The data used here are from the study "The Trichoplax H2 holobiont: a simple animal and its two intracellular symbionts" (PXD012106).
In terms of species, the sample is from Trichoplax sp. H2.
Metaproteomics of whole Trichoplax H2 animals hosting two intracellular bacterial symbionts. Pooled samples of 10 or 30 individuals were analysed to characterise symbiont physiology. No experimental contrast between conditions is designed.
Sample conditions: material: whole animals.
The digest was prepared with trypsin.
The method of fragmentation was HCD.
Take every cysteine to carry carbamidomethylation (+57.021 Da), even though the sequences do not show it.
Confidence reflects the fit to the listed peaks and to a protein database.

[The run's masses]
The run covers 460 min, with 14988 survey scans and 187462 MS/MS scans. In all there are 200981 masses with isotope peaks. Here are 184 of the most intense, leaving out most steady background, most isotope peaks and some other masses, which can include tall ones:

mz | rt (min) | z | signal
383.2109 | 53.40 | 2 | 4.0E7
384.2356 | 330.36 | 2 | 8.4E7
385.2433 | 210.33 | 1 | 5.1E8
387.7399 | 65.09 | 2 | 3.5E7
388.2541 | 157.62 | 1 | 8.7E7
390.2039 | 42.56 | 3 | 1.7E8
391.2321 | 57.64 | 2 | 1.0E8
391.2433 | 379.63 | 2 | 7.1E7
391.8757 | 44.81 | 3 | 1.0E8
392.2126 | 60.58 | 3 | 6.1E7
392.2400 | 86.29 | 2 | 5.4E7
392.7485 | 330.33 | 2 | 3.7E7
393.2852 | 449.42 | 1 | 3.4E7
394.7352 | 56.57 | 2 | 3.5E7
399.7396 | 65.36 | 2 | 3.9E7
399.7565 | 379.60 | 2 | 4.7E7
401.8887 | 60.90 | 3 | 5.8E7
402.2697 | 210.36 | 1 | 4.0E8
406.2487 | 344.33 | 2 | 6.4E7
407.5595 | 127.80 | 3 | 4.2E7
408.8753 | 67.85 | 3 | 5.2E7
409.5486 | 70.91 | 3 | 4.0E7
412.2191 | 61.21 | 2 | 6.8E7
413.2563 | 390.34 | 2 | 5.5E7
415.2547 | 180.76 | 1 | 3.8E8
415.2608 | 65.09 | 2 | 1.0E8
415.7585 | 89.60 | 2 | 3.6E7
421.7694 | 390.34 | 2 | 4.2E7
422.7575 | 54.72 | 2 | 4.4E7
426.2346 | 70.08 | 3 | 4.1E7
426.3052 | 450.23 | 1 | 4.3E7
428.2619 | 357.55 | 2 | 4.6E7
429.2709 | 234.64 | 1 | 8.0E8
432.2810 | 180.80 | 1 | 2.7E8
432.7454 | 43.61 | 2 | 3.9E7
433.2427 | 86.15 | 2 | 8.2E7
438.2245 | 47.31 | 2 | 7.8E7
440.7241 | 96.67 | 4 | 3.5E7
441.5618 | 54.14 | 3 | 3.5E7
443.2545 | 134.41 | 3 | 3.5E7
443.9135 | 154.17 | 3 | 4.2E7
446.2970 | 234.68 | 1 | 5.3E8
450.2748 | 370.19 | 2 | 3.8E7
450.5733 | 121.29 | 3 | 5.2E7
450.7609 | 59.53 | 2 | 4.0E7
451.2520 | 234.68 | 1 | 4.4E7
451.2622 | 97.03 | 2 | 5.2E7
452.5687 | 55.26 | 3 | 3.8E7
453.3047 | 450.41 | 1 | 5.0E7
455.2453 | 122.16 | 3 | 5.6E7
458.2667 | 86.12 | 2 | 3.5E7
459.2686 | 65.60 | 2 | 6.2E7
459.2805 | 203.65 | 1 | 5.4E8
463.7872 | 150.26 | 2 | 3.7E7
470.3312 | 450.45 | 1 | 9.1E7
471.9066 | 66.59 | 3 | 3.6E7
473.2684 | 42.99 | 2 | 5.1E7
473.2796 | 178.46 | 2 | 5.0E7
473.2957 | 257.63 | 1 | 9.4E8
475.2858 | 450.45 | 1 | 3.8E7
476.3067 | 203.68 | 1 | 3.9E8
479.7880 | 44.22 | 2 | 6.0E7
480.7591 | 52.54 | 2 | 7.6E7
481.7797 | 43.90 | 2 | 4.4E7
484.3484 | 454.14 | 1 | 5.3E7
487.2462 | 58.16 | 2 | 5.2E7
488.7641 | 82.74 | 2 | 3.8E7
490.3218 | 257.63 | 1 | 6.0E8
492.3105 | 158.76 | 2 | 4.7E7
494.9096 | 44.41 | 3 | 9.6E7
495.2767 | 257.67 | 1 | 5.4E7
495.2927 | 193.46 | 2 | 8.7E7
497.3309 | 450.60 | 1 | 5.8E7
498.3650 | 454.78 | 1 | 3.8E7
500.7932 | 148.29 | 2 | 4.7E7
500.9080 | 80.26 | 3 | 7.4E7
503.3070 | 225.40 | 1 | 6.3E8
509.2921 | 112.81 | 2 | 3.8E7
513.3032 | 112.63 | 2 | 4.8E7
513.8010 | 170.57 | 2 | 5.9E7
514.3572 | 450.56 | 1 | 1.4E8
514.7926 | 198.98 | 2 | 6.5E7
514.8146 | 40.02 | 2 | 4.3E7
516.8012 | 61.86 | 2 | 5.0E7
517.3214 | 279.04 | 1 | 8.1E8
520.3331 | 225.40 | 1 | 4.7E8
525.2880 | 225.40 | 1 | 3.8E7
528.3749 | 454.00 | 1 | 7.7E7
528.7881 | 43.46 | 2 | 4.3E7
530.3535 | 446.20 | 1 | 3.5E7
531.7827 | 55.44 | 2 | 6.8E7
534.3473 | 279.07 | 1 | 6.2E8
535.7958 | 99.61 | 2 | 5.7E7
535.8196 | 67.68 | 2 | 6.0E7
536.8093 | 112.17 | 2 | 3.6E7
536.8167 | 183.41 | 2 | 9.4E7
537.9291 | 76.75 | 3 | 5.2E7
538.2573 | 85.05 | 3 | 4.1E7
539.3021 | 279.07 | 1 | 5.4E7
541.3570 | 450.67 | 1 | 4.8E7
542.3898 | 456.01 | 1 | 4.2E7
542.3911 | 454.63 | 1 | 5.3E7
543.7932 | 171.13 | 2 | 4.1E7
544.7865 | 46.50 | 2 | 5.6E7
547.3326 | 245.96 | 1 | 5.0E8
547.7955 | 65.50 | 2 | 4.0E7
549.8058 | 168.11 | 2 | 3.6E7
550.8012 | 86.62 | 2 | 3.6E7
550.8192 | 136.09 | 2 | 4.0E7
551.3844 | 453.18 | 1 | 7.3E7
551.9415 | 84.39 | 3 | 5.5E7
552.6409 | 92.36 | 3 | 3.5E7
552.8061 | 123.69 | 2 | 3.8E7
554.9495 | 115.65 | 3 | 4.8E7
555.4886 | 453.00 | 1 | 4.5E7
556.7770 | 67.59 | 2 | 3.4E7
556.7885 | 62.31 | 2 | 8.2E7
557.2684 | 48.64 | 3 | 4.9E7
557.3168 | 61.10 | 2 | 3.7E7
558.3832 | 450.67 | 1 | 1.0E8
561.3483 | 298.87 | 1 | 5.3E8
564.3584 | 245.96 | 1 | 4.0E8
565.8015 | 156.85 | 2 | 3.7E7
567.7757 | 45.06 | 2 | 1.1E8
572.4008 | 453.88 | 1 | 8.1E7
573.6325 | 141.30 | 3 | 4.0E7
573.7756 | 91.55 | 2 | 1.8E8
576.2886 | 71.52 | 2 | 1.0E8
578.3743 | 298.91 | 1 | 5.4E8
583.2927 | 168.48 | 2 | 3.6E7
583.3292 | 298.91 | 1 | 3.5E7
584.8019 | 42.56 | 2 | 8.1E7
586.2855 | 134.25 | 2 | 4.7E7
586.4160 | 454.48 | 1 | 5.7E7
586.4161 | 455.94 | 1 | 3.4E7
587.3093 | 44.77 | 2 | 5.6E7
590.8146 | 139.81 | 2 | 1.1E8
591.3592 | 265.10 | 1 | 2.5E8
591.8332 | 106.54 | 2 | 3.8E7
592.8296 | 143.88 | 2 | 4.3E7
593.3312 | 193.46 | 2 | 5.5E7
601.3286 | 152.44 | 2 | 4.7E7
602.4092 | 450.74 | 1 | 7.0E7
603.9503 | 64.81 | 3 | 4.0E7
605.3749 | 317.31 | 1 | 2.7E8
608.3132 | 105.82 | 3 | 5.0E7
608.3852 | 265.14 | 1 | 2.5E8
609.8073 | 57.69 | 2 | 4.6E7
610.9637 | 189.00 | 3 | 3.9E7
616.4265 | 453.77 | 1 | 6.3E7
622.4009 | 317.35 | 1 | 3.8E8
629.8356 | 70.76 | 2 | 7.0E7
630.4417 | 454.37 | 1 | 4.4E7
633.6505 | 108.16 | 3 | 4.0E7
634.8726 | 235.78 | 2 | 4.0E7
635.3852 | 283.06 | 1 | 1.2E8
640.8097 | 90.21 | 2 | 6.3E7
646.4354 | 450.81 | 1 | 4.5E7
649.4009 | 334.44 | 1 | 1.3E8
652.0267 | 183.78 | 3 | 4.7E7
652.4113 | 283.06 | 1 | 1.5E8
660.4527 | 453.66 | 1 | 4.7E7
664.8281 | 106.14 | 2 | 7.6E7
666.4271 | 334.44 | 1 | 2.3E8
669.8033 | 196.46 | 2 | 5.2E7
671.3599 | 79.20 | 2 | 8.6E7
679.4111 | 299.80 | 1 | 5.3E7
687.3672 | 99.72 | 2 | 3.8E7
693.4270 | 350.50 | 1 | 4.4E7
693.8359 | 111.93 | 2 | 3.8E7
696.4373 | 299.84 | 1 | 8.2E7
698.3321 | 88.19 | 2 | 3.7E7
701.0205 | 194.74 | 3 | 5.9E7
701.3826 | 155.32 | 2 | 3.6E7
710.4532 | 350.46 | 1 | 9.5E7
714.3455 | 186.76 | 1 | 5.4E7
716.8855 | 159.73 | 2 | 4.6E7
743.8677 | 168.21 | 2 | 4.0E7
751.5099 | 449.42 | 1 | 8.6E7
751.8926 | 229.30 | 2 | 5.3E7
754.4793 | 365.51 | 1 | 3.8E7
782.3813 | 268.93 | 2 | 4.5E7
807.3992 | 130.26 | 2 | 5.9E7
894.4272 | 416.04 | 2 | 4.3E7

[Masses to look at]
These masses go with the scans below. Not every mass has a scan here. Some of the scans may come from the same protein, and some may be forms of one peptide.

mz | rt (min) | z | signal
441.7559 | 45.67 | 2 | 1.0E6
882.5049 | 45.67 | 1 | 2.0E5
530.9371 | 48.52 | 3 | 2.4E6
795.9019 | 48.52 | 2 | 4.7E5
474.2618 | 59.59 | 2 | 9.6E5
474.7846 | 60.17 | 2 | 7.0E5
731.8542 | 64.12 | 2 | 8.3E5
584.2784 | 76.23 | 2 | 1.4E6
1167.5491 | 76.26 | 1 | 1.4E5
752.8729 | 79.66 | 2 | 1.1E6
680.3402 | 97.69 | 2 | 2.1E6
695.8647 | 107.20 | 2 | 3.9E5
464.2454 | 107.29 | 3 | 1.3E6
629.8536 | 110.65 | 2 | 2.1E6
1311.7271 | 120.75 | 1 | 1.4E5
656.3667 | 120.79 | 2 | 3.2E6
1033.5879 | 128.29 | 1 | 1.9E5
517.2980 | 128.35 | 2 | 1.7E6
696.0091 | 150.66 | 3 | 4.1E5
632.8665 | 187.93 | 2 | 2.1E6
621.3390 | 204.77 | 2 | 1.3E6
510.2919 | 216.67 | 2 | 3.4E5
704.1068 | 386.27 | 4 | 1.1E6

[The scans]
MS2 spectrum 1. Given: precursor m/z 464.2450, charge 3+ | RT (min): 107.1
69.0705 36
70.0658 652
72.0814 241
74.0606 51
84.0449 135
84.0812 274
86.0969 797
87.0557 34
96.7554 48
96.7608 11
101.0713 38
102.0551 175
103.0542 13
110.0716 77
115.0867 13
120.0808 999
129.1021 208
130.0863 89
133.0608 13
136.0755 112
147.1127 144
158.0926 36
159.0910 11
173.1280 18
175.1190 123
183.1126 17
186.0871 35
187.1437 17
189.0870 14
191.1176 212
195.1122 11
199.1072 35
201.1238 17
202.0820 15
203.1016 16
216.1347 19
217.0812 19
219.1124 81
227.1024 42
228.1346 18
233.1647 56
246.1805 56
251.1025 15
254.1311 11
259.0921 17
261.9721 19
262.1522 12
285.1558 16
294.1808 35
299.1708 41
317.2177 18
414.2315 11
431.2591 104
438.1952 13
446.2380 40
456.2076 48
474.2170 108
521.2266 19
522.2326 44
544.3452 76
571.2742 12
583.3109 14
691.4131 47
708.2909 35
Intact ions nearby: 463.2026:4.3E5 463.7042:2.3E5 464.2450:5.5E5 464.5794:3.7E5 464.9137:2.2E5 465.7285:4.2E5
Peak identities: 70.0658 P immonium; 72.0814 V immonium; 74.0606 y1(2+); 84.0449 E-H2O immonium; 84.0812 K-NH3 immonium; 86.0969 L/I immonium; 87.0557 N immonium; 102.0551 E immonium; 120.0808 F immonium; 129.1021 y1-H2O; 130.0863 y1-NH3; 147.1127 y1; 158.0926 int NA-CO; 186.0871 int NA; 189.0870 int SE-CO; 199.1072 b2-NH3; 216.1347 b2; 217.0812 int SE; 227.1024 int EP; 228.1346 int IN; 246.1805 y2; 259.0921 int EE; 285.1558 int NAV; 299.1708 int INA; 317.2177 y3; 414.2315 y4-NH3; 431.2591 y4; 446.2380 int FINA; 456.2076 b4-H2O; 474.2170 b4; 544.3452 y5; 571.2742 b5; 691.4131 y6
Assignment: KSEEPEFINAVK (very strong)

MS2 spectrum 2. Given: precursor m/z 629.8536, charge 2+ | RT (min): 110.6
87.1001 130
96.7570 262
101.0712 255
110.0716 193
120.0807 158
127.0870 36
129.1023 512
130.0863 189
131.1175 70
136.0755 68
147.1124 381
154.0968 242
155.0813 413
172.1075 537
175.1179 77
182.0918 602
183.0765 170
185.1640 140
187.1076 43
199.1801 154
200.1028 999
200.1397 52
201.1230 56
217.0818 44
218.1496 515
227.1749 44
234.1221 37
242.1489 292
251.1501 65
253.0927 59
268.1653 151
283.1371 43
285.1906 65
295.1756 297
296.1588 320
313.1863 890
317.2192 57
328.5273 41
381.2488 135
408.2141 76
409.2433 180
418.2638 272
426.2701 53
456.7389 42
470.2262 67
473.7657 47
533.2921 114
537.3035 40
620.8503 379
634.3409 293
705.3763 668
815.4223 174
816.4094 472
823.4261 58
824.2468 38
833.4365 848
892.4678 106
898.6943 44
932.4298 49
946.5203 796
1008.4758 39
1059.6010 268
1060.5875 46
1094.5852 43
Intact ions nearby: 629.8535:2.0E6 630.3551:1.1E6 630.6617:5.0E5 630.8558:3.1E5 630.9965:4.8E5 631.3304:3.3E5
Peak identities: 101.0712 a1; 129.1023 y1-H2O; 130.0863 y1-NH3; 147.1124 y1; 172.1075 a2; 182.0918 b2-H2O; 183.0765 b2-NH3; 199.1801 int II-CO; 200.1028 b2; 200.1397 y2-H2O; 201.1230 y2-NH3; 217.0818 int TD; 218.1496 y2; 227.1749 int II; 242.1489 int IQ; 285.1906 a3; 295.1756 b3-H2O; 296.1588 b3-NH3; 313.1863 b3; 317.2192 y3; 408.2141 y8-H2O(2+); 409.2433 b4-NH3; 418.2638 y4; 426.2701 b4; 473.7657 y9(2+); 533.2921 y5; 537.3035 b5-NH3; 620.8503 precursor-H2O(2+); 634.3409 y6; 705.3763 y7; 815.4223 y8-H2O; 816.4094 y8-NH3; 823.4261 b8-H2O; 833.4365 y8; 946.5203 y9; 1059.6010 y10; 1094.5852 b11-H2O
Assignment: QAIIQATDTVAK (very strong)

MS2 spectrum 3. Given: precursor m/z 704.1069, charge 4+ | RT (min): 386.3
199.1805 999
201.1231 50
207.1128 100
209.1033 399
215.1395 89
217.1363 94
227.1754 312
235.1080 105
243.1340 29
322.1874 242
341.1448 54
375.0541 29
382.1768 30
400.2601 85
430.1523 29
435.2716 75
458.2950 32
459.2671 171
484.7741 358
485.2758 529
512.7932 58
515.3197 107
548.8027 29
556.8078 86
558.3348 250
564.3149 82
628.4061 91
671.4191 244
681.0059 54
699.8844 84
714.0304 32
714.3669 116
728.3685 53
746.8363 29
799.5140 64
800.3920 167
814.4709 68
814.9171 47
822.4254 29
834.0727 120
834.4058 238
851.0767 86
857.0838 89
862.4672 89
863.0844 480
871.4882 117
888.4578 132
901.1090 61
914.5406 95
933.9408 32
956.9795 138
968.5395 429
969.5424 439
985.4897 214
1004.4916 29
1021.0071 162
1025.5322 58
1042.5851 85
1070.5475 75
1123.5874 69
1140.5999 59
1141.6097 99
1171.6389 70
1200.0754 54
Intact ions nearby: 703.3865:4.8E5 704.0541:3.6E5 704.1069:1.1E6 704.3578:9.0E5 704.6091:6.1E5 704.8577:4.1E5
Peak identities: 199.1805 a2; 201.1231 int LS; 215.1395 int LE-CO; 227.1754 b2; 243.1340 int LE; 400.2601 y7(2+); 459.2671 y4; 512.7932 y9-H2O(2+); 558.3348 y5; 671.4191 y6; 681.0059 y18(3+); 699.8844 y12(2+); 714.0304 y19(3+); 799.5140 y7; 800.3920 y22(3+); 814.9171 y14(2+); 834.0727 y23(3+); 834.4058 y23(3+) M+1; 863.0844 y24(3+); 914.5406 y8; 956.9795 y16(2+); 985.4897 y17(2+); 1021.0071 y18(2+); 1070.5475 y19(2+); 1171.6389 y10; 1200.0754 y22(2+)
Assignment: LLSTGSDVAGHFDDNLEQDKIVGNLR (very strong)
Likely interfering peptide: AHIIEKDFSVPGGELGPTLK [z=3] - 209.1033 b2; 322.1874 b3; 435.2716 b4; 458.2950 y4; 515.3197 y5; 564.3149 b5; 628.4061 y6; 814.4709 y8; 871.4882 y9; 968.5395 y10; 1140.5999 b10

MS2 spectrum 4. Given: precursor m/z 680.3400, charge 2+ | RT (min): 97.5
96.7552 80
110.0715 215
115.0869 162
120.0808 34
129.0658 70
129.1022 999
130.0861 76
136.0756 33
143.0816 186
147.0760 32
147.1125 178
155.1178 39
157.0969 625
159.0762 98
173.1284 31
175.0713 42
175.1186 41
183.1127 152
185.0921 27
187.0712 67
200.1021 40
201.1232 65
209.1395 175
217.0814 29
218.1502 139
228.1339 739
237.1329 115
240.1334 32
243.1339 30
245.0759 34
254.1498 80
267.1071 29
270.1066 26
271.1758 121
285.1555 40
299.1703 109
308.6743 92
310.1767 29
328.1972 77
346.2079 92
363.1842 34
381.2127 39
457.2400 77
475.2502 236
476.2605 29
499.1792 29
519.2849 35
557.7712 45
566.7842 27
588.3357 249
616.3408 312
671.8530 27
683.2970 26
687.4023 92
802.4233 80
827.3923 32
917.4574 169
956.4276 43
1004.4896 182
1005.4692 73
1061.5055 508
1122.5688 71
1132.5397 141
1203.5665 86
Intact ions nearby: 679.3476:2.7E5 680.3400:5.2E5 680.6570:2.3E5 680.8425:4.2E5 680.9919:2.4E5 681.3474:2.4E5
Peak identities: 115.0869 int AA-CO; 129.0658 int AG; 129.1022 a2; 130.0861 y1-NH3; 143.0816 int AA; 147.1125 y1; 157.0969 b2; 200.1021 int QA; 201.1232 y2-NH3; 218.1502 y2; 228.1339 b3; 243.1339 int IE; 271.1758 a4; 299.1703 b4; 328.1972 y3-H2O; 346.2079 y3; 457.2400 y4-H2O; 475.2502 y4; 557.7712 y11-H2O(2+); 566.7842 y11(2+); 588.3357 y5; 687.4023 y6; 802.4233 y7; 917.4574 y8; 1004.4896 y9; 1061.5055 y10; 1132.5397 y11
Assignment: GVAAGSDDVIEQAK (very strong)

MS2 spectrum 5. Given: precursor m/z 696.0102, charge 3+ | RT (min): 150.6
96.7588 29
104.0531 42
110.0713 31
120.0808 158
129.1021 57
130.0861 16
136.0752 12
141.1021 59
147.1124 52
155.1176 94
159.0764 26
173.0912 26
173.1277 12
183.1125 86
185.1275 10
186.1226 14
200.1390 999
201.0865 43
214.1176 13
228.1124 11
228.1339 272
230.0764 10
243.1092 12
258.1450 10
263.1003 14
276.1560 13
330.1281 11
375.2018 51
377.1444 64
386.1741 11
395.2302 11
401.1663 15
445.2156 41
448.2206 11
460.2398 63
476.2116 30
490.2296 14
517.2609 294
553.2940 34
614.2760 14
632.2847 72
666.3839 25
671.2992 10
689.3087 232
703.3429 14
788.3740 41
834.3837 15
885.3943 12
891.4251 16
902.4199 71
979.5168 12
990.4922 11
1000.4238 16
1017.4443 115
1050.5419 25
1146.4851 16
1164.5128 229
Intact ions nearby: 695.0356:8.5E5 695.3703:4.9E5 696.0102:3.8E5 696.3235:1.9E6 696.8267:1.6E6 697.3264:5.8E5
Peak identities: 104.0531 M immonium; 110.0713 H immonium; 120.0808 F immonium; 129.1021 y1-H2O; 130.0861 y1-NH3; 147.1124 y1; 159.0764 b2; 395.2302 y3; 517.2609 y10-NH3(2+); 553.2940 y5; 666.3839 y6; 834.3837 b8; 979.5168 y9; 1050.5419 y10
Assignment: SANPHVNNMAAANQLSAFTK (strong)

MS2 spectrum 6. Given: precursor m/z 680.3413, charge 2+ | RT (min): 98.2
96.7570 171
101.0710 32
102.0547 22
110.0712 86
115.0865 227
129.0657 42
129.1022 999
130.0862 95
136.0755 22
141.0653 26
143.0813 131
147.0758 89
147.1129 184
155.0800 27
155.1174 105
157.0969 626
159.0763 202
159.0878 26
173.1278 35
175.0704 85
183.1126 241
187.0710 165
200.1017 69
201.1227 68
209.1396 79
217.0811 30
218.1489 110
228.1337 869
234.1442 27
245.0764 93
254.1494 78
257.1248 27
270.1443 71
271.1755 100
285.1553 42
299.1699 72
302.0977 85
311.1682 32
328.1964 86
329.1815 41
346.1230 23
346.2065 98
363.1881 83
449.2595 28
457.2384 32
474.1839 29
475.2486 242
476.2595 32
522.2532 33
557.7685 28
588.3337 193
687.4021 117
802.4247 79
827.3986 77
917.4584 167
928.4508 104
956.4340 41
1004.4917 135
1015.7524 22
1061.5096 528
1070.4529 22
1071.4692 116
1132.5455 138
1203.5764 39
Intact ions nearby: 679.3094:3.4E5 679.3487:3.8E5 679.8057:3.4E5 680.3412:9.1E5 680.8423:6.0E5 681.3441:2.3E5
Same precursor as scan 4. The peaks in common include that scan's y4, y5, y6, y7, y8, y9, y10 and y11.
Peak identities: 101.0710 Q immonium; 102.0547 E immonium; 115.0865 int AA-CO; 129.0657 int AG; 129.1022 a2; 130.0862 y1-NH3; 143.0813 int AA; 147.1129 y1; 157.0969 b2; 200.1017 int QA; 201.1227 y2-NH3; 218.1489 y2; 228.1337 b3; 271.1755 a4; 299.1699 b4; 328.1964 y3-H2O; 329.1815 y3-NH3; 346.2065 y3; 457.2384 y4-H2O; 475.2486 y4; 522.2532 y10-H2O(2+); 557.7685 y11-H2O(2+); 588.3337 y5; 687.4021 y6; 802.4247 y7; 917.4584 y8; 1004.4917 y9; 1061.5096 y10; 1132.5455 y11; 1203.5764 y12
Assignment: GVAAGSDDVIEQAK (very strong)

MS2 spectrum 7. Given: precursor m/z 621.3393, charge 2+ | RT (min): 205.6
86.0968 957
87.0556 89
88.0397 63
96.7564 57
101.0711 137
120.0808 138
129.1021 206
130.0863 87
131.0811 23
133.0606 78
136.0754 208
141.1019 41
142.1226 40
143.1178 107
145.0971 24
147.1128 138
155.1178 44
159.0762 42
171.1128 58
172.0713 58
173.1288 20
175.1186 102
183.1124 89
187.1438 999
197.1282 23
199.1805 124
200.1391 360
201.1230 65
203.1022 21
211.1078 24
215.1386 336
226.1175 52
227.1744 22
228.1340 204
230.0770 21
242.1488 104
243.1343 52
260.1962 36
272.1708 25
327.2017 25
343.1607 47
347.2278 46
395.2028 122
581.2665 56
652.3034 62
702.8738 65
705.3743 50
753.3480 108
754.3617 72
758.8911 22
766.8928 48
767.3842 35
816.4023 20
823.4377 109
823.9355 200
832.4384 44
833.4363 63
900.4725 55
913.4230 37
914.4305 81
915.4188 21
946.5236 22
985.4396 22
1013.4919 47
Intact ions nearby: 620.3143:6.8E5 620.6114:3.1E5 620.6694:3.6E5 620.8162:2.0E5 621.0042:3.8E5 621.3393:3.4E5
Against scan 2, the neutral mass is about 17.03 Da lighter. Recurring here: scan 2's y1, y7, y8 and y9.
Peak identities: 86.0968 L/I immonium; 88.0397 D immonium; 101.0711 Q immonium; 129.1021 y1-H2O; 130.0863 y1-NH3; 147.1128 y1; 200.1391 y2-H2O; 201.1230 y2-NH3; 705.3743 y7; 816.4023 y8-NH3; 833.4363 y8; 946.5236 y9
Assignment: (pyro)-QAIIQATDTVAK (strong)

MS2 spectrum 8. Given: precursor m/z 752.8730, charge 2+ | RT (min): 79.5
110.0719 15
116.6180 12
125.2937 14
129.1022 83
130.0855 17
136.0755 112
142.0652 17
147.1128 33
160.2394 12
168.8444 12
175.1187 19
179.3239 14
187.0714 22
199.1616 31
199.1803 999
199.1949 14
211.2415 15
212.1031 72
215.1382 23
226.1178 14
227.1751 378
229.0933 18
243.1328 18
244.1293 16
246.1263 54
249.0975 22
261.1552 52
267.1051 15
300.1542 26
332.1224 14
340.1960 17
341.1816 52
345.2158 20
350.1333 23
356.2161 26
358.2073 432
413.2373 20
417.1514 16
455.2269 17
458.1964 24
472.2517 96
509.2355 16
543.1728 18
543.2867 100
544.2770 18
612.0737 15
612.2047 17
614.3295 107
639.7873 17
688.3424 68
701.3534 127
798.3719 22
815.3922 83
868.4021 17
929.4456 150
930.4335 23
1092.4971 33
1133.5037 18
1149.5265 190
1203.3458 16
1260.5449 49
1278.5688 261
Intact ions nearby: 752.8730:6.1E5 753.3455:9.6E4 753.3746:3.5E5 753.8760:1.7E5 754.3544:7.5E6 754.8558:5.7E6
Peak identities: 129.1022 y1-H2O; 130.0855 y1-NH3; 136.0755 Y immonium; 147.1128 y1; 187.0714 int EG; 199.1803 a2; 212.1031 int NP; 215.1382 int IE-CO; 227.1751 b2; 229.0933 int NN; 243.1328 int IE; 244.1293 y2-NH3; 261.1552 y2; 300.1542 int IEG; 332.1224 int EGY-H2O; 340.1960 y3-H2O; 341.1816 y3-NH3; 350.1333 int EGY; 356.2161 b3; 358.2073 y3; 413.2373 b4; 455.2269 y4-NH3; 472.2517 y4; 543.2867 y5; 614.3295 y6; 639.7873 y12(2+); 701.3534 y7; 798.3719 y8-NH3; 815.3922 y8; 929.4456 y9; 1092.4971 y10; 1149.5265 y11; 1260.5449 y12-H2O; 1278.5688 y12
Assignment: LIEGYNNSAANPNK (very strong)

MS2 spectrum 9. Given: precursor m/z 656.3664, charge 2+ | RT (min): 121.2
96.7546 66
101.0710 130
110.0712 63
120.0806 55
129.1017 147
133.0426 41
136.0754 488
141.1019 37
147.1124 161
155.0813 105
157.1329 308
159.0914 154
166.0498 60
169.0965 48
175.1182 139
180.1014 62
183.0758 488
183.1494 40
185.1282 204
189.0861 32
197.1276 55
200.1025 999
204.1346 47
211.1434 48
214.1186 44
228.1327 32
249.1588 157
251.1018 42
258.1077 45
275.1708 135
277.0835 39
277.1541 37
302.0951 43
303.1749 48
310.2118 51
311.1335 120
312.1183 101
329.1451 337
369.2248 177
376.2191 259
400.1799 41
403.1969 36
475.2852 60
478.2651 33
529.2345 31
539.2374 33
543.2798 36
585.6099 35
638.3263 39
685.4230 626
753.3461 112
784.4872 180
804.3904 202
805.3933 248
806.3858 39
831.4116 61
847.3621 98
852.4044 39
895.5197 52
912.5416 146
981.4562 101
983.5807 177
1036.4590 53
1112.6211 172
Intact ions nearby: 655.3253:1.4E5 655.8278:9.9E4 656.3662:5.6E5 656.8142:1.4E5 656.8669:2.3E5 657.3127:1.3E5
Peak identities: 101.0710 Q immonium; 129.1017 y1-H2O; 147.1124 y1; 183.0758 b2-NH3; 183.1494 int PI-CO; 197.1276 int VP; 200.1025 b2; 204.1346 y2; 211.1434 int PI; 228.1327 int QV; 258.1077 int QE; 275.1708 y3; 310.2118 int VPI; 311.1335 b3-H2O; 312.1183 b3-NH3; 329.1451 b3; 376.2191 y4; 400.1799 b4; 475.2852 y5; 685.4230 y7; 784.4872 y8; 895.5197 y9-NH3; 912.5416 y9; 983.5807 y10; 1112.6211 y11
Assignment: AQEAQVPIVTAGK (very strong)

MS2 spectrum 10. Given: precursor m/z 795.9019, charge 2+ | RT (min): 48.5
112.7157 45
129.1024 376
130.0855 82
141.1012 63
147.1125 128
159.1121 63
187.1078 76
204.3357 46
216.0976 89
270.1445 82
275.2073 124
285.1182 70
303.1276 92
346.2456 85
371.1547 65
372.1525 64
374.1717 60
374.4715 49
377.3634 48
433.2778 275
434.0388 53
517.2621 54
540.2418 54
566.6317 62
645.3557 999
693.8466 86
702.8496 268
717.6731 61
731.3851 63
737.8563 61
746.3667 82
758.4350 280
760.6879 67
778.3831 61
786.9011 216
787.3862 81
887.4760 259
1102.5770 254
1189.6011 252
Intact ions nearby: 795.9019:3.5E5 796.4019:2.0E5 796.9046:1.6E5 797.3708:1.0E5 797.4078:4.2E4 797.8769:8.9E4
Peak identities: 129.1024 y1-H2O; 130.0855 y1-NH3; 147.1125 y1; 159.1121 a2; 187.1078 b2; 216.0976 int TN; 270.1445 b3-H2O; 275.2073 y2; 285.1182 int STN-H2O; 303.1276 int STN; 346.2456 y3; 371.1547 int PDSA; 433.2778 y4; 645.3557 y6; 693.8466 y13-H2O(2+); 702.8496 y13(2+); 737.8563 y14-NH3(2+); 746.3667 y14(2+); 758.4350 y7; 786.9011 precursor-H2O(2+); 787.3862 precursor-NH3(2+); 887.4760 y8; 1102.5770 y10; 1189.6011 y11
Assignment: VSTNSSQELPDSAKK (very strong)

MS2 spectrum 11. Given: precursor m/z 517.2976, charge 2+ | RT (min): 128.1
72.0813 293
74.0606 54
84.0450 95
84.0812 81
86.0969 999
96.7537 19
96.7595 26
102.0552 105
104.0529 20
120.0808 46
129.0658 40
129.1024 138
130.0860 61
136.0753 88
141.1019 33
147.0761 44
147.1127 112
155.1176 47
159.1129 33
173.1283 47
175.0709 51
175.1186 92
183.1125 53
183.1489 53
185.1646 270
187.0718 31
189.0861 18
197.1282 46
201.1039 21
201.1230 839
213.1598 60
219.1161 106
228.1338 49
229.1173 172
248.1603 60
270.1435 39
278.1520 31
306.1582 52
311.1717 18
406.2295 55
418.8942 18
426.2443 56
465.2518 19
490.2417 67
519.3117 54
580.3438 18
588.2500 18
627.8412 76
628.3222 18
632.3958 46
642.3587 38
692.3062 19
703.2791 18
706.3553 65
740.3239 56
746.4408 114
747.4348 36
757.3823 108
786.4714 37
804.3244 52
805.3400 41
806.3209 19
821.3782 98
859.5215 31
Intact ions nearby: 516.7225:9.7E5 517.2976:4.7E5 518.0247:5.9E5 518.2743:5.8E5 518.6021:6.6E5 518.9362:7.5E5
Peak identities: 74.0606 T immonium; 84.0812 K-NH3 immonium; 86.0969 L/I immonium; 129.1024 y1-H2O; 130.0860 y1-NH3; 147.0761 a2; 147.1127 y1; 175.0709 b2; 189.0861 int ST; 201.1230 y2-NH3; 228.1338 int IN; 270.1435 b3-H2O; 406.2295 y4; 519.3117 y5; 632.3958 y6; 746.4408 y7; 859.5215 y8
Assignment: SSINLLSTAK (very strong)

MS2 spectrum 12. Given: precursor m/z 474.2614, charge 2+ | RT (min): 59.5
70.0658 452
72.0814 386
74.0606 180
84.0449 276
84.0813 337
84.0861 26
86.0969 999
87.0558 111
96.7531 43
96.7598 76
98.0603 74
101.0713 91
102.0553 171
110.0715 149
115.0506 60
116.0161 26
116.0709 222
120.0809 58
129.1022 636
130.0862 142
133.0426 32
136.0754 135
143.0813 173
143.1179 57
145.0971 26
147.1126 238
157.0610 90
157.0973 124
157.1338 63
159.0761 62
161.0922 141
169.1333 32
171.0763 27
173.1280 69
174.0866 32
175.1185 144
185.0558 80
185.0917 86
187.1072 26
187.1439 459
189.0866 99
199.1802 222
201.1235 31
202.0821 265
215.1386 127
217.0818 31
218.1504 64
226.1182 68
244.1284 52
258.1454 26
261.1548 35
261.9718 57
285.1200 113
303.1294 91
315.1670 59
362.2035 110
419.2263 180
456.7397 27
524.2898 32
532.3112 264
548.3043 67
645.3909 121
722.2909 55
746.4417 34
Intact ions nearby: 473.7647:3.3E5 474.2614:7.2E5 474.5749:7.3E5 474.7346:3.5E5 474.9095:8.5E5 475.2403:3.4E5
Peak identities: 74.0606 T immonium; 84.0813 K-NH3 immonium; 86.0969 L/I immonium; 87.0558 N immonium; 129.1022 y1-H2O; 130.0862 y1-NH3; 147.1126 y1; 174.0866 a2; 185.0558 b2-NH3; 201.1235 y2-NH3; 202.0821 b2; 218.1504 y2; 258.1454 y5-NH3(2+); 285.1200 b3-H2O; 303.1294 b3; 315.1670 y3-NH3; 419.2263 y4; 532.3112 y5; 645.3909 y6; 746.4417 y7
Assignment: SNTLLSNAK (very strong)

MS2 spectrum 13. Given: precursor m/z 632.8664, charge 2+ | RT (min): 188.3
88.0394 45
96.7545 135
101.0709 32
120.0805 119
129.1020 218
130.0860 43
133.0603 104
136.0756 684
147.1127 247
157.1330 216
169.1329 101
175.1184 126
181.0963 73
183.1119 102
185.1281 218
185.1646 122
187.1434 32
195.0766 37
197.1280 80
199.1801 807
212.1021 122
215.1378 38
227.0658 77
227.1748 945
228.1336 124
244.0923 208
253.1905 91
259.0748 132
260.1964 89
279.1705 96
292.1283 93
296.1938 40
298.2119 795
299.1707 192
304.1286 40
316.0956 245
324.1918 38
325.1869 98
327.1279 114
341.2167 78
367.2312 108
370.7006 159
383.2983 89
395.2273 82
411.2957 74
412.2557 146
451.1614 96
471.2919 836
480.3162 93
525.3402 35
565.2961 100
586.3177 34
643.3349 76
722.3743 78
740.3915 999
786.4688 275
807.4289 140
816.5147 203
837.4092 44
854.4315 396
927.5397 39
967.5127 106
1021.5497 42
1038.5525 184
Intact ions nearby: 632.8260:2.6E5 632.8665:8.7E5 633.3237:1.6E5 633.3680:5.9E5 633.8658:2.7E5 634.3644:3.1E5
Peak identities: 88.0394 D immonium; 129.1020 y1-H2O; 130.0860 y1-NH3; 147.1127 y1; 157.1330 int LA-CO; 185.1281 int LA; 199.1801 a2; 212.1021 int NP; 227.1748 b2; 228.1336 int LN; 260.1964 y2; 298.2119 b3; 299.1707 int ALN; 325.1869 int LNP; 327.1279 int DPN; 370.7006 y7(2+); 383.2983 a4; 411.2957 b4; 412.2557 int LALN; 471.2919 y4; 525.3402 b5; 586.3177 y5; 643.3349 y6; 722.3743 y7-H2O; 740.3915 y7; 837.4092 y8-NH3; 854.4315 y8; 967.5127 y9; 1038.5525 y10
Assignment: LLALNPGDPNLK (very strong)

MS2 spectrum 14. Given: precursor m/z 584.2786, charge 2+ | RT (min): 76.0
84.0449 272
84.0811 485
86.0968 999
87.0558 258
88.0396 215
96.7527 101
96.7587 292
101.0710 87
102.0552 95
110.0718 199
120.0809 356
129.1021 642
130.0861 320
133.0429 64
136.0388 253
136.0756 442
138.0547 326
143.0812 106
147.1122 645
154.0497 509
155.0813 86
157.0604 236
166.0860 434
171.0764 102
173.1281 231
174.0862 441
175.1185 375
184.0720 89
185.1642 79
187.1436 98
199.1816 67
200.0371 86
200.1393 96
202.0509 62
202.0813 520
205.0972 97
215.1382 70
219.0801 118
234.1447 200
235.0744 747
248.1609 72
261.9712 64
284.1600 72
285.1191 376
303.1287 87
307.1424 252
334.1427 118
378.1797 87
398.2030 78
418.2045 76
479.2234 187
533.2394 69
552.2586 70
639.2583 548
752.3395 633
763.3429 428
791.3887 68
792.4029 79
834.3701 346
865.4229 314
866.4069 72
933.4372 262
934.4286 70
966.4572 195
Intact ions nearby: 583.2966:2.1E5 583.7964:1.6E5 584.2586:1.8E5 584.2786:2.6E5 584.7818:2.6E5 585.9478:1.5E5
Peak identities: 84.0811 K-NH3 immonium; 86.0968 L/I immonium; 87.0558 a1; 129.1021 y1-H2O; 130.0861 y1-NH3; 133.0429 C(cam) immonium; 147.1122 y1; 174.0862 a2; 184.0720 b2-H2O; 202.0813 b2; 285.1191 b3-H2O; 303.1287 b3; 307.1424 y2; 378.1797 y3; 398.2030 b4-H2O; 479.2234 y4; 639.2583 y5; 752.3395 y6; 865.4229 y7
Assignment: NSTLLCTACK (very strong)
Likely interfering peptide: SM(ox)VAMVDQDR [z=2] - 175.1185 y1; 235.0744 b2; 334.1427 b3; 418.2045 y3; 834.3701 y7; 933.4372 y8

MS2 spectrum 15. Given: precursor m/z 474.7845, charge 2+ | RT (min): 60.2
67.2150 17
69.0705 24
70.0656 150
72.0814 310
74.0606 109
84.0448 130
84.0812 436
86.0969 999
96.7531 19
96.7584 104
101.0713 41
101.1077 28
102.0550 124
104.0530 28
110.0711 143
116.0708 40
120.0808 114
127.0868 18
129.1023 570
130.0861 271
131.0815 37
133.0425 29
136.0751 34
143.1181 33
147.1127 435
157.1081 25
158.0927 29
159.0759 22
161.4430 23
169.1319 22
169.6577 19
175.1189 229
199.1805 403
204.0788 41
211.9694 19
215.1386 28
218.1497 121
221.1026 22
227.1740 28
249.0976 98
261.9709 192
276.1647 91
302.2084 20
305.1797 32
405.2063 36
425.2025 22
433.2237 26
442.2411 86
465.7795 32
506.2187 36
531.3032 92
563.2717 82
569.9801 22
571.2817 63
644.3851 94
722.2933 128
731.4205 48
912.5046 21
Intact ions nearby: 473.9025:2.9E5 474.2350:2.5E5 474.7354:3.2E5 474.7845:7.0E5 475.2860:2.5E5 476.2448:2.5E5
Peak identities: 72.0814 V immonium; 84.0448 Q-NH3 immonium; 84.0812 K-NH3 immonium; 86.0969 L/I immonium; 101.0713 Q immonium; 101.1077 K immonium; 120.0808 F immonium; 129.1023 y1-H2O; 130.0861 y1-NH3; 147.1127 y1; 218.1497 y2; 305.1797 y3; 465.7795 precursor-H2O(2+); 531.3032 b4; 644.3851 b5; 731.4205 b6
Assignment: RQFVLSAK (strong)

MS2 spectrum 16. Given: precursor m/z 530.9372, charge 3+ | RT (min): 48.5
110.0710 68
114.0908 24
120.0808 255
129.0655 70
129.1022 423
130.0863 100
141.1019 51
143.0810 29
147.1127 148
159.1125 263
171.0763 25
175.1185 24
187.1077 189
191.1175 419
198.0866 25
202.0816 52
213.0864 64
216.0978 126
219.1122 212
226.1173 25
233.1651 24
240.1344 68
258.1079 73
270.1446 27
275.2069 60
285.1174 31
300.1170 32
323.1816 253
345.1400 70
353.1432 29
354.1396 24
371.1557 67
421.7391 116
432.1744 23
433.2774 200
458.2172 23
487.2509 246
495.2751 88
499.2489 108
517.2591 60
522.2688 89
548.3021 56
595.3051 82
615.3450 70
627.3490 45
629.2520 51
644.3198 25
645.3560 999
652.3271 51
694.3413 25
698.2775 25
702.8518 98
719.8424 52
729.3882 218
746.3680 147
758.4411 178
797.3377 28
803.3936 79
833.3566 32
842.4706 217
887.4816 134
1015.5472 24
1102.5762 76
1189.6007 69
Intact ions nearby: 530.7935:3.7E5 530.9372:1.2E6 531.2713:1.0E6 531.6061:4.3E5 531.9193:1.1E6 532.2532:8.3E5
Same neutral mass as scan 10, at another charge and at about the same time. The peaks in common include that scan's y4, y6, y7, y8, y10, y11, y13(2+) and y14(2+).
Peak identities: 129.1022 y1-H2O; 130.0863 y1-NH3; 147.1127 y1; 159.1125 a2; 187.1077 b2; 198.0866 int TN-H2O; 202.0816 int NS; 213.0864 int PD; 216.0978 int TN; 258.1079 int QE; 270.1446 b3-H2O; 275.2069 y2; 300.1170 int PDS; 323.1816 y6(2+); 345.1400 int SQE; 371.1557 int PDSA; 432.1744 int SSQE; 433.2774 y4; 499.2489 int PDSAK; 548.3021 y5; 595.3051 y11(2+); 627.3490 y6-H2O; 645.3560 y6; 652.3271 y12(2+); 694.3413 y13-NH3(2+); 702.8518 y13(2+); 746.3680 y14(2+); 758.4411 y7; 833.3566 b8; 887.4816 y8; 1015.5472 y9; 1102.5762 y10; 1189.6007 y11
Assignment: VSTNSSQELPDSAKK (very strong)

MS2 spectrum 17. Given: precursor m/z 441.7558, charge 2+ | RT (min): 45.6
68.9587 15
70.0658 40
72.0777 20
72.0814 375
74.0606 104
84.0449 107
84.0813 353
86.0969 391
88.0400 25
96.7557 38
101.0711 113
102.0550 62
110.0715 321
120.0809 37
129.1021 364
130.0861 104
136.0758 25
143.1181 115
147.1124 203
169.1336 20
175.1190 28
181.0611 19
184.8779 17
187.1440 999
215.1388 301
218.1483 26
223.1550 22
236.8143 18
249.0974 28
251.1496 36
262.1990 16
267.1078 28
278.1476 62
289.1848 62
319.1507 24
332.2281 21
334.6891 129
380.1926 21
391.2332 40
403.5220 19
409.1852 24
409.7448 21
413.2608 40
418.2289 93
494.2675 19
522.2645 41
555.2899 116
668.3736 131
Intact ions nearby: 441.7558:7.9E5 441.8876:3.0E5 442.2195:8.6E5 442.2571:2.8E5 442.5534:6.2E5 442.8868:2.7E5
Peak identities: 74.0606 a1; 84.0449 E-H2O immonium; 84.0813 K-NH3 immonium; 86.0969 L/I immonium; 102.0550 E immonium; 110.0715 H immonium; 129.1021 y1-H2O; 130.0861 y1-NH3; 147.1124 y1; 187.1440 a2; 215.1388 b2; 218.1483 y2; 223.1550 int LH-CO; 249.0974 int HE-H2O; 251.1496 int LH; 267.1078 int HE; 278.1476 y5(2+); 289.1848 y3; 334.6891 y6(2+); 380.1926 int LHE; 391.2332 y7(2+); 409.1852 int HEAA; 418.2289 y4; 555.2899 y5; 668.3736 y6
Assignment: TLLHEAAK (very strong)

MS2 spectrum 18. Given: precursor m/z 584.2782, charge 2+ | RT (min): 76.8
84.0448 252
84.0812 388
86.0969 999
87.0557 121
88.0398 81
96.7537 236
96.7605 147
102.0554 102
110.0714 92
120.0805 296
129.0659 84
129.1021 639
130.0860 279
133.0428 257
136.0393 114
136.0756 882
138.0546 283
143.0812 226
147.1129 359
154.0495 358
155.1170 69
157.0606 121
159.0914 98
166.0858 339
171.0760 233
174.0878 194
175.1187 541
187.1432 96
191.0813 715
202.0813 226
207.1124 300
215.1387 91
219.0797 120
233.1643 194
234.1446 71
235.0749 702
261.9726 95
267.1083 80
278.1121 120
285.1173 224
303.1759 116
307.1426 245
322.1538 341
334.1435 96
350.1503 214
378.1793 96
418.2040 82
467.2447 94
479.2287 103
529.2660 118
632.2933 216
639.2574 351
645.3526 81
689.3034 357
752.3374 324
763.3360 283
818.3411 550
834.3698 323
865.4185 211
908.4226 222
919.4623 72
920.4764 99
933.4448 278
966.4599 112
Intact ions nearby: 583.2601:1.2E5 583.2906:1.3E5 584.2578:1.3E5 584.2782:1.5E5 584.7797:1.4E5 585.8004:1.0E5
The same precursor as scan 14. Recurring here: scan 14's b2, y1, y2, y3, y4, y5, y6 and y7.
Peak identities: 84.0812 K-NH3 immonium; 86.0969 L/I immonium; 87.0557 a1; 129.1021 y1-H2O; 130.0860 y1-NH3; 133.0428 C(cam) immonium; 147.1129 y1; 174.0878 a2; 202.0813 b2; 285.1173 b3-H2O; 307.1426 y2; 378.1793 y3; 479.2287 y4; 639.2574 y5; 752.3374 y6; 865.4185 y7; 966.4599 y8
Assignment: NSTLLCTACK (very strong)
Likely interfering peptide: SM(ox)VAMVDQDR [z=2] - 175.1187 y1; 235.0749 b2; 334.1435 b3; 418.2040 y3; 632.2933 y5; 763.3360 y6; 834.3698 y7; 933.4448 y8

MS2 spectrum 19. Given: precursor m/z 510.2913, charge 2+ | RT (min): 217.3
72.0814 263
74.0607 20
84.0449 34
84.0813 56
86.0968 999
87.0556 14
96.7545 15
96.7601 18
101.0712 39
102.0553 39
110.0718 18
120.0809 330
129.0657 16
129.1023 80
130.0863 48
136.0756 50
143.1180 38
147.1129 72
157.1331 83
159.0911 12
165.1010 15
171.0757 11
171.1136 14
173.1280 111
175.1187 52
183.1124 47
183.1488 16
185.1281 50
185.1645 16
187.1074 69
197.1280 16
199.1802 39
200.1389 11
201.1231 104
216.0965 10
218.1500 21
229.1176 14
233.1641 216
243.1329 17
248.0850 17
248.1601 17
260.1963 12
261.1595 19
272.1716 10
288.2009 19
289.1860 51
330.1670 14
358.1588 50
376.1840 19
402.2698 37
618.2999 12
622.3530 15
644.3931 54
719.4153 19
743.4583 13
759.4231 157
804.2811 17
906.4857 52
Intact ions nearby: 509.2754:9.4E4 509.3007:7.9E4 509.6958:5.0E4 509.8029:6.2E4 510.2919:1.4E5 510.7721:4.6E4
Peak identities: 84.0449 E-H2O immonium; 84.0813 K-NH3 immonium; 86.0968 L/I immonium; 102.0553 E immonium; 120.0809 F immonium; 129.1023 y1-H2O; 130.0863 y1-NH3; 147.1129 y1; 157.1331 int IA-CO; 185.1281 int IA; 200.1389 y2-H2O; 201.1231 y2-NH3; 218.1500 y2; 229.1176 int DL; 233.1641 a2; 243.1329 int LE; 261.1595 b2; 289.1860 y3; 358.1588 int DLE; 376.1840 b3; 402.2698 y4; 644.3931 y6; 759.4231 y7; 906.4857 y8
Assignment: IFDLEIAAK (very strong)

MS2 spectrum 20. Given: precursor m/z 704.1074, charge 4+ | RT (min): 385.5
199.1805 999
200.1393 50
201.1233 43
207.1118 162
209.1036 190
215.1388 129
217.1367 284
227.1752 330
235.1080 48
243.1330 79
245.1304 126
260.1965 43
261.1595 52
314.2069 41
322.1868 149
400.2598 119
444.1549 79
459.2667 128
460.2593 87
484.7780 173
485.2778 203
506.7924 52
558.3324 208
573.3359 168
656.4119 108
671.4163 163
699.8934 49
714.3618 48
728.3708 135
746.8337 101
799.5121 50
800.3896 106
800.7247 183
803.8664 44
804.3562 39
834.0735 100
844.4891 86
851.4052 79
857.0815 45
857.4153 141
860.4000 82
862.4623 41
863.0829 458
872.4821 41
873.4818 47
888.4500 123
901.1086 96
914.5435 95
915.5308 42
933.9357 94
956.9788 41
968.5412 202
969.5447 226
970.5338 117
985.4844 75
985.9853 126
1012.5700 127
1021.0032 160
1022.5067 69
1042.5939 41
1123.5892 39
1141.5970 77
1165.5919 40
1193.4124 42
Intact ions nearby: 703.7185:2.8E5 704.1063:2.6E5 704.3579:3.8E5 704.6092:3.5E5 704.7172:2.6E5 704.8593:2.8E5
The same precursor as scan 3. Shared peaks include that scan's y8, y12(2+), y16(2+), y17(2+), y18(2+), y22(3+), y23(3+) and y24(3+).
Peak identities: 199.1805 a2; 201.1233 int LS; 215.1388 int LE-CO; 227.1752 b2; 243.1330 int LE; 314.2069 b3; 400.2598 y7(2+); 459.2667 y4; 558.3324 y5; 671.4163 y6; 699.8934 y12(2+); 799.5121 y7; 800.3896 y22(3+); 800.7247 y22(3+) M+1; 834.0735 y23(3+); 863.0829 y24(3+); 888.4500 y15(2+); 914.5435 y8; 956.9788 y16(2+); 985.4844 y17(2+); 985.9853 y17(2+) M+1; 1021.0032 y18(2+); 1042.5939 y9
Assignment: LLSTGSDVAGHFDDNLEQDKIVGNLR (very strong)

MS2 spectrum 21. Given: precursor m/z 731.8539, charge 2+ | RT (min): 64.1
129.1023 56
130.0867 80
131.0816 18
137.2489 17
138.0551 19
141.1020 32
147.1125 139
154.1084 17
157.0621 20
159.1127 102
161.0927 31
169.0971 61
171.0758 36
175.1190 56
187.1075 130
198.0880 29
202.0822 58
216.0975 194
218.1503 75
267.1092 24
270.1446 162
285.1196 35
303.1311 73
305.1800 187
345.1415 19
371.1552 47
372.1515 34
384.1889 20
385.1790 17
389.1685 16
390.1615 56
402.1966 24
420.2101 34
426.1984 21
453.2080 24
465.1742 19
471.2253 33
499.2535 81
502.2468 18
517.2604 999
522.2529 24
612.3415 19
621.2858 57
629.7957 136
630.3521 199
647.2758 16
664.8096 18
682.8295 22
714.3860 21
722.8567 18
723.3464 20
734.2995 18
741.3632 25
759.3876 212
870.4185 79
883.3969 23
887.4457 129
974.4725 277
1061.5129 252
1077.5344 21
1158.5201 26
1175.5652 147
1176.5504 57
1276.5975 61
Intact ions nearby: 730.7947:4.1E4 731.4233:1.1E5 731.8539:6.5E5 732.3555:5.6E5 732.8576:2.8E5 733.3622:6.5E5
Against scan 10, this peptide measures about 128.10 Da lighter. The peaks in common include that scan's b2 and y1. Moved by the same mass: scan 10's y3 to 218.1503 (y2 here), y4 to 305.1800 (y3 here), y6 to 517.2604 (y5 here), y7 to 630.3521 (y6 here), y8 to 759.3876 (y7 here).
Peak identities: 129.1023 y1-H2O; 130.0867 y1-NH3; 147.1125 y1; 159.1127 a2; 169.0971 b2-H2O; 187.1075 b2; 198.0880 int TN-H2O; 202.0822 int NS; 216.0975 int TN; 218.1503 y2; 270.1446 b3-H2O; 285.1196 int STN-H2O; 303.1311 int STN; 305.1800 y3; 345.1415 int SQE; 371.1552 int PDSA; 384.1889 b4-H2O; 385.1790 b4-NH3; 390.1615 int STNS; 402.1966 b4; 420.2101 y4; 471.2253 b5-H2O; 499.2535 y5-H2O; 517.2604 y5; 522.2529 y10-H2O(2+); 612.3415 y6-H2O; 629.7957 y12-H2O(2+); 630.3521 y6; 722.8567 precursor-H2O(2+); 723.3464 precursor-NH3(2+); 741.3632 y7-H2O; 759.3876 y7; 870.4185 y8-NH3; 887.4457 y8; 974.4725 y9; 1061.5129 y10; 1158.5201 b11; 1175.5652 y11; 1276.5975 y12
Assignment: VSTNSSQELPDSAK (very strong)

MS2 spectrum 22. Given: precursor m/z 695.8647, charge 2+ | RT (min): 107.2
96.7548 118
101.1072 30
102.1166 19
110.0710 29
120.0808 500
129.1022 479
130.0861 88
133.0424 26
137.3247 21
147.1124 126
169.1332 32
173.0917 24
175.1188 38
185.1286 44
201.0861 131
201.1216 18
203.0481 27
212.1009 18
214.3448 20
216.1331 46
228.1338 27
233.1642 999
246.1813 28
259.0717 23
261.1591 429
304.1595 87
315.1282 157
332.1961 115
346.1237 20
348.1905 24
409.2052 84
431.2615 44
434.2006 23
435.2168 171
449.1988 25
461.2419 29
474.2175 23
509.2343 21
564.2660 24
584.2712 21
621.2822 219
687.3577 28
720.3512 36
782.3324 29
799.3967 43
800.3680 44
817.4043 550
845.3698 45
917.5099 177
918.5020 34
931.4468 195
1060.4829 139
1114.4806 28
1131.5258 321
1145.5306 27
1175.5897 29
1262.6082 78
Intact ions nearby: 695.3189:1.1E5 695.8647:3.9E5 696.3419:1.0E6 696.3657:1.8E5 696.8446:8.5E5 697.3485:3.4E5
The same neutral mass as scan 1, at another charge and at about the same time. The peaks in common include that scan's b2, b4, y1, y2 and y4.
Peak identities: 101.1072 a1; 120.0808 F immonium; 129.1022 y1-H2O; 130.0861 y1-NH3; 147.1124 y1; 216.1331 b2; 246.1813 y2; 346.1237 int SEE; 431.2615 y4; 474.2175 b4; 564.2660 b10-H2O(2+); 687.3577 precursor-NH3(2+); 917.5099 y8; 1145.5306 b10; 1175.5897 y10; 1262.6082 y11
Assignment: KSEEPEFINAVK (very strong)

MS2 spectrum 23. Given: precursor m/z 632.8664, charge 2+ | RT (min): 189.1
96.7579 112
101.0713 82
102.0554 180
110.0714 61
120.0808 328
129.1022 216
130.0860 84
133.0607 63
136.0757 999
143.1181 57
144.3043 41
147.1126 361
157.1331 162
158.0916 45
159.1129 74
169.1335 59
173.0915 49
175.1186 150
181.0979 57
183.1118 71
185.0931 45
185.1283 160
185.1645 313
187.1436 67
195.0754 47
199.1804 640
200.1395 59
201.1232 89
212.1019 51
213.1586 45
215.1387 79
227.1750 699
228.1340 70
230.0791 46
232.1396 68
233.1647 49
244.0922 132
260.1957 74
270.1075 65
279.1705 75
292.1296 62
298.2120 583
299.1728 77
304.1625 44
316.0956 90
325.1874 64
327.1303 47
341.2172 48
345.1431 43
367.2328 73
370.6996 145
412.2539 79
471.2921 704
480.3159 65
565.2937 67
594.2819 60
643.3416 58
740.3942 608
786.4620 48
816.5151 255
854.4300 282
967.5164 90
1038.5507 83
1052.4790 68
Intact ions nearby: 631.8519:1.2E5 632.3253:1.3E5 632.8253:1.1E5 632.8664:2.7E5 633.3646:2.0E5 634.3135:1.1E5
Same precursor as scan 13. Shared peaks include that scan's y2, y4, y6, y7, y7(2+), y8, y9 and y10.
Peak identities: 129.1022 y1-H2O; 130.0860 y1-NH3; 147.1126 y1; 157.1331 int LA-CO; 185.1283 int LA; 199.1804 a2; 200.1395 int LN-CO; 212.1019 int NP; 227.1750 b2; 228.1340 int LN; 260.1957 y2; 270.1075 int PGD; 298.2120 b3; 299.1728 int ALN; 325.1874 int LNP; 327.1303 int DPN; 370.6996 y7(2+); 412.2539 int LALN; 471.2921 y4; 643.3416 y6; 740.3942 y7; 854.4300 y8; 967.5164 y9; 1038.5507 y10
Assignment: LLALNPGDPNLK (very strong)

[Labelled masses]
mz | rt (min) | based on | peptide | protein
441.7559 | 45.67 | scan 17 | TLLHEAAK | FERM domain-containing protein (B3RHY4)
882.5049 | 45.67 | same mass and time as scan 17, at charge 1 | TLLHEAAK | FERM domain-containing protein (B3RHY4)
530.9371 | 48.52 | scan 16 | VSTNSSQELPDSAKK | FERM domain-containing protein (B3RHY4)
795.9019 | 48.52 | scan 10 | VSTNSSQELPDSAKK | FERM domain-containing protein (B3RHY4)
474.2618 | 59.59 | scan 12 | SNTLLSNAK | FERM domain-containing protein (B3RHY4)
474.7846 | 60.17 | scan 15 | RQFVLSAK | FERM domain-containing protein (B3RHY4)
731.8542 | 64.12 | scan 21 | VSTNSSQELPDSAK | FERM domain-containing protein (B3RHY4)
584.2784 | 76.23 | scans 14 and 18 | NSTLLCTACK | FERM domain-containing protein (B3RHY4)
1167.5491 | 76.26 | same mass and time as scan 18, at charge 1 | NSTLLCTACK | FERM domain-containing protein (B3RHY4)
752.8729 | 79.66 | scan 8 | LIEGYNNSAANPNK | FERM domain-containing protein (B3RHY4)
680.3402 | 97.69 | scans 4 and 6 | GVAAGSDDVIEQAK | FERM domain-containing protein (B3RHY4)
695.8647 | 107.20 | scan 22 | KSEEPEFINAVK | FERM domain-containing protein (B3RHY4)
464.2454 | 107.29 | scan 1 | KSEEPEFINAVK | FERM domain-containing protein (B3RHY4)
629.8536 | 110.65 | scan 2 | QAIIQATDTVAK | FERM domain-containing protein (B3RHY4)
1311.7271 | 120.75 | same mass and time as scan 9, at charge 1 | AQEAQVPIVTAGK | FERM domain-containing protein (B3RHY4)
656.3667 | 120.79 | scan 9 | AQEAQVPIVTAGK | FERM domain-containing protein (B3RHY4)
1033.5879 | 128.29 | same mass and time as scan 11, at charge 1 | SSINLLSTAK | FERM domain-containing protein (B3RHY4)
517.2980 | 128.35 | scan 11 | SSINLLSTAK | FERM domain-containing protein (B3RHY4)
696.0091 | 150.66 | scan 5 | SANPHVNNMAAANQLSAFTK | FERM domain-containing protein (B3RHY4)
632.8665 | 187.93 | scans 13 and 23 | LLALNPGDPNLK | FERM domain-containing protein (B3RHY4)
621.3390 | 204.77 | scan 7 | (pyro)-QAIIQATDTVAK | FERM domain-containing protein (B3RHY4)
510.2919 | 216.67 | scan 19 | IFDLEIAAK | FERM domain-containing protein (B3RHY4)
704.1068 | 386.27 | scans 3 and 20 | LLSTGSDVAGHFDDNLEQDKIVGNLR | FERM domain-containing protein (B3RHY4)

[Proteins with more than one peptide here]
- Scans 1, 2, 3, 4, 5, 6, 7, 8, 9, 10, 11, 12, 13, 14, 15, 16, 17, 18, 19, 20, 21, 22 and 23: 16 peptides of FERM domain-containing protein (TRIADDRAFT_19795, B3RHY4, Trichoplax adhaerens). These scans cover residues 892-900, 943-956, 983-1002, 1114-1127, 1139-1167, 1240-1254, 1262-1287, 1292-1301, 1398-1409, 1454-1465, 1483-1492, 1505-1512 and 1574-1586 of its 2468 residues.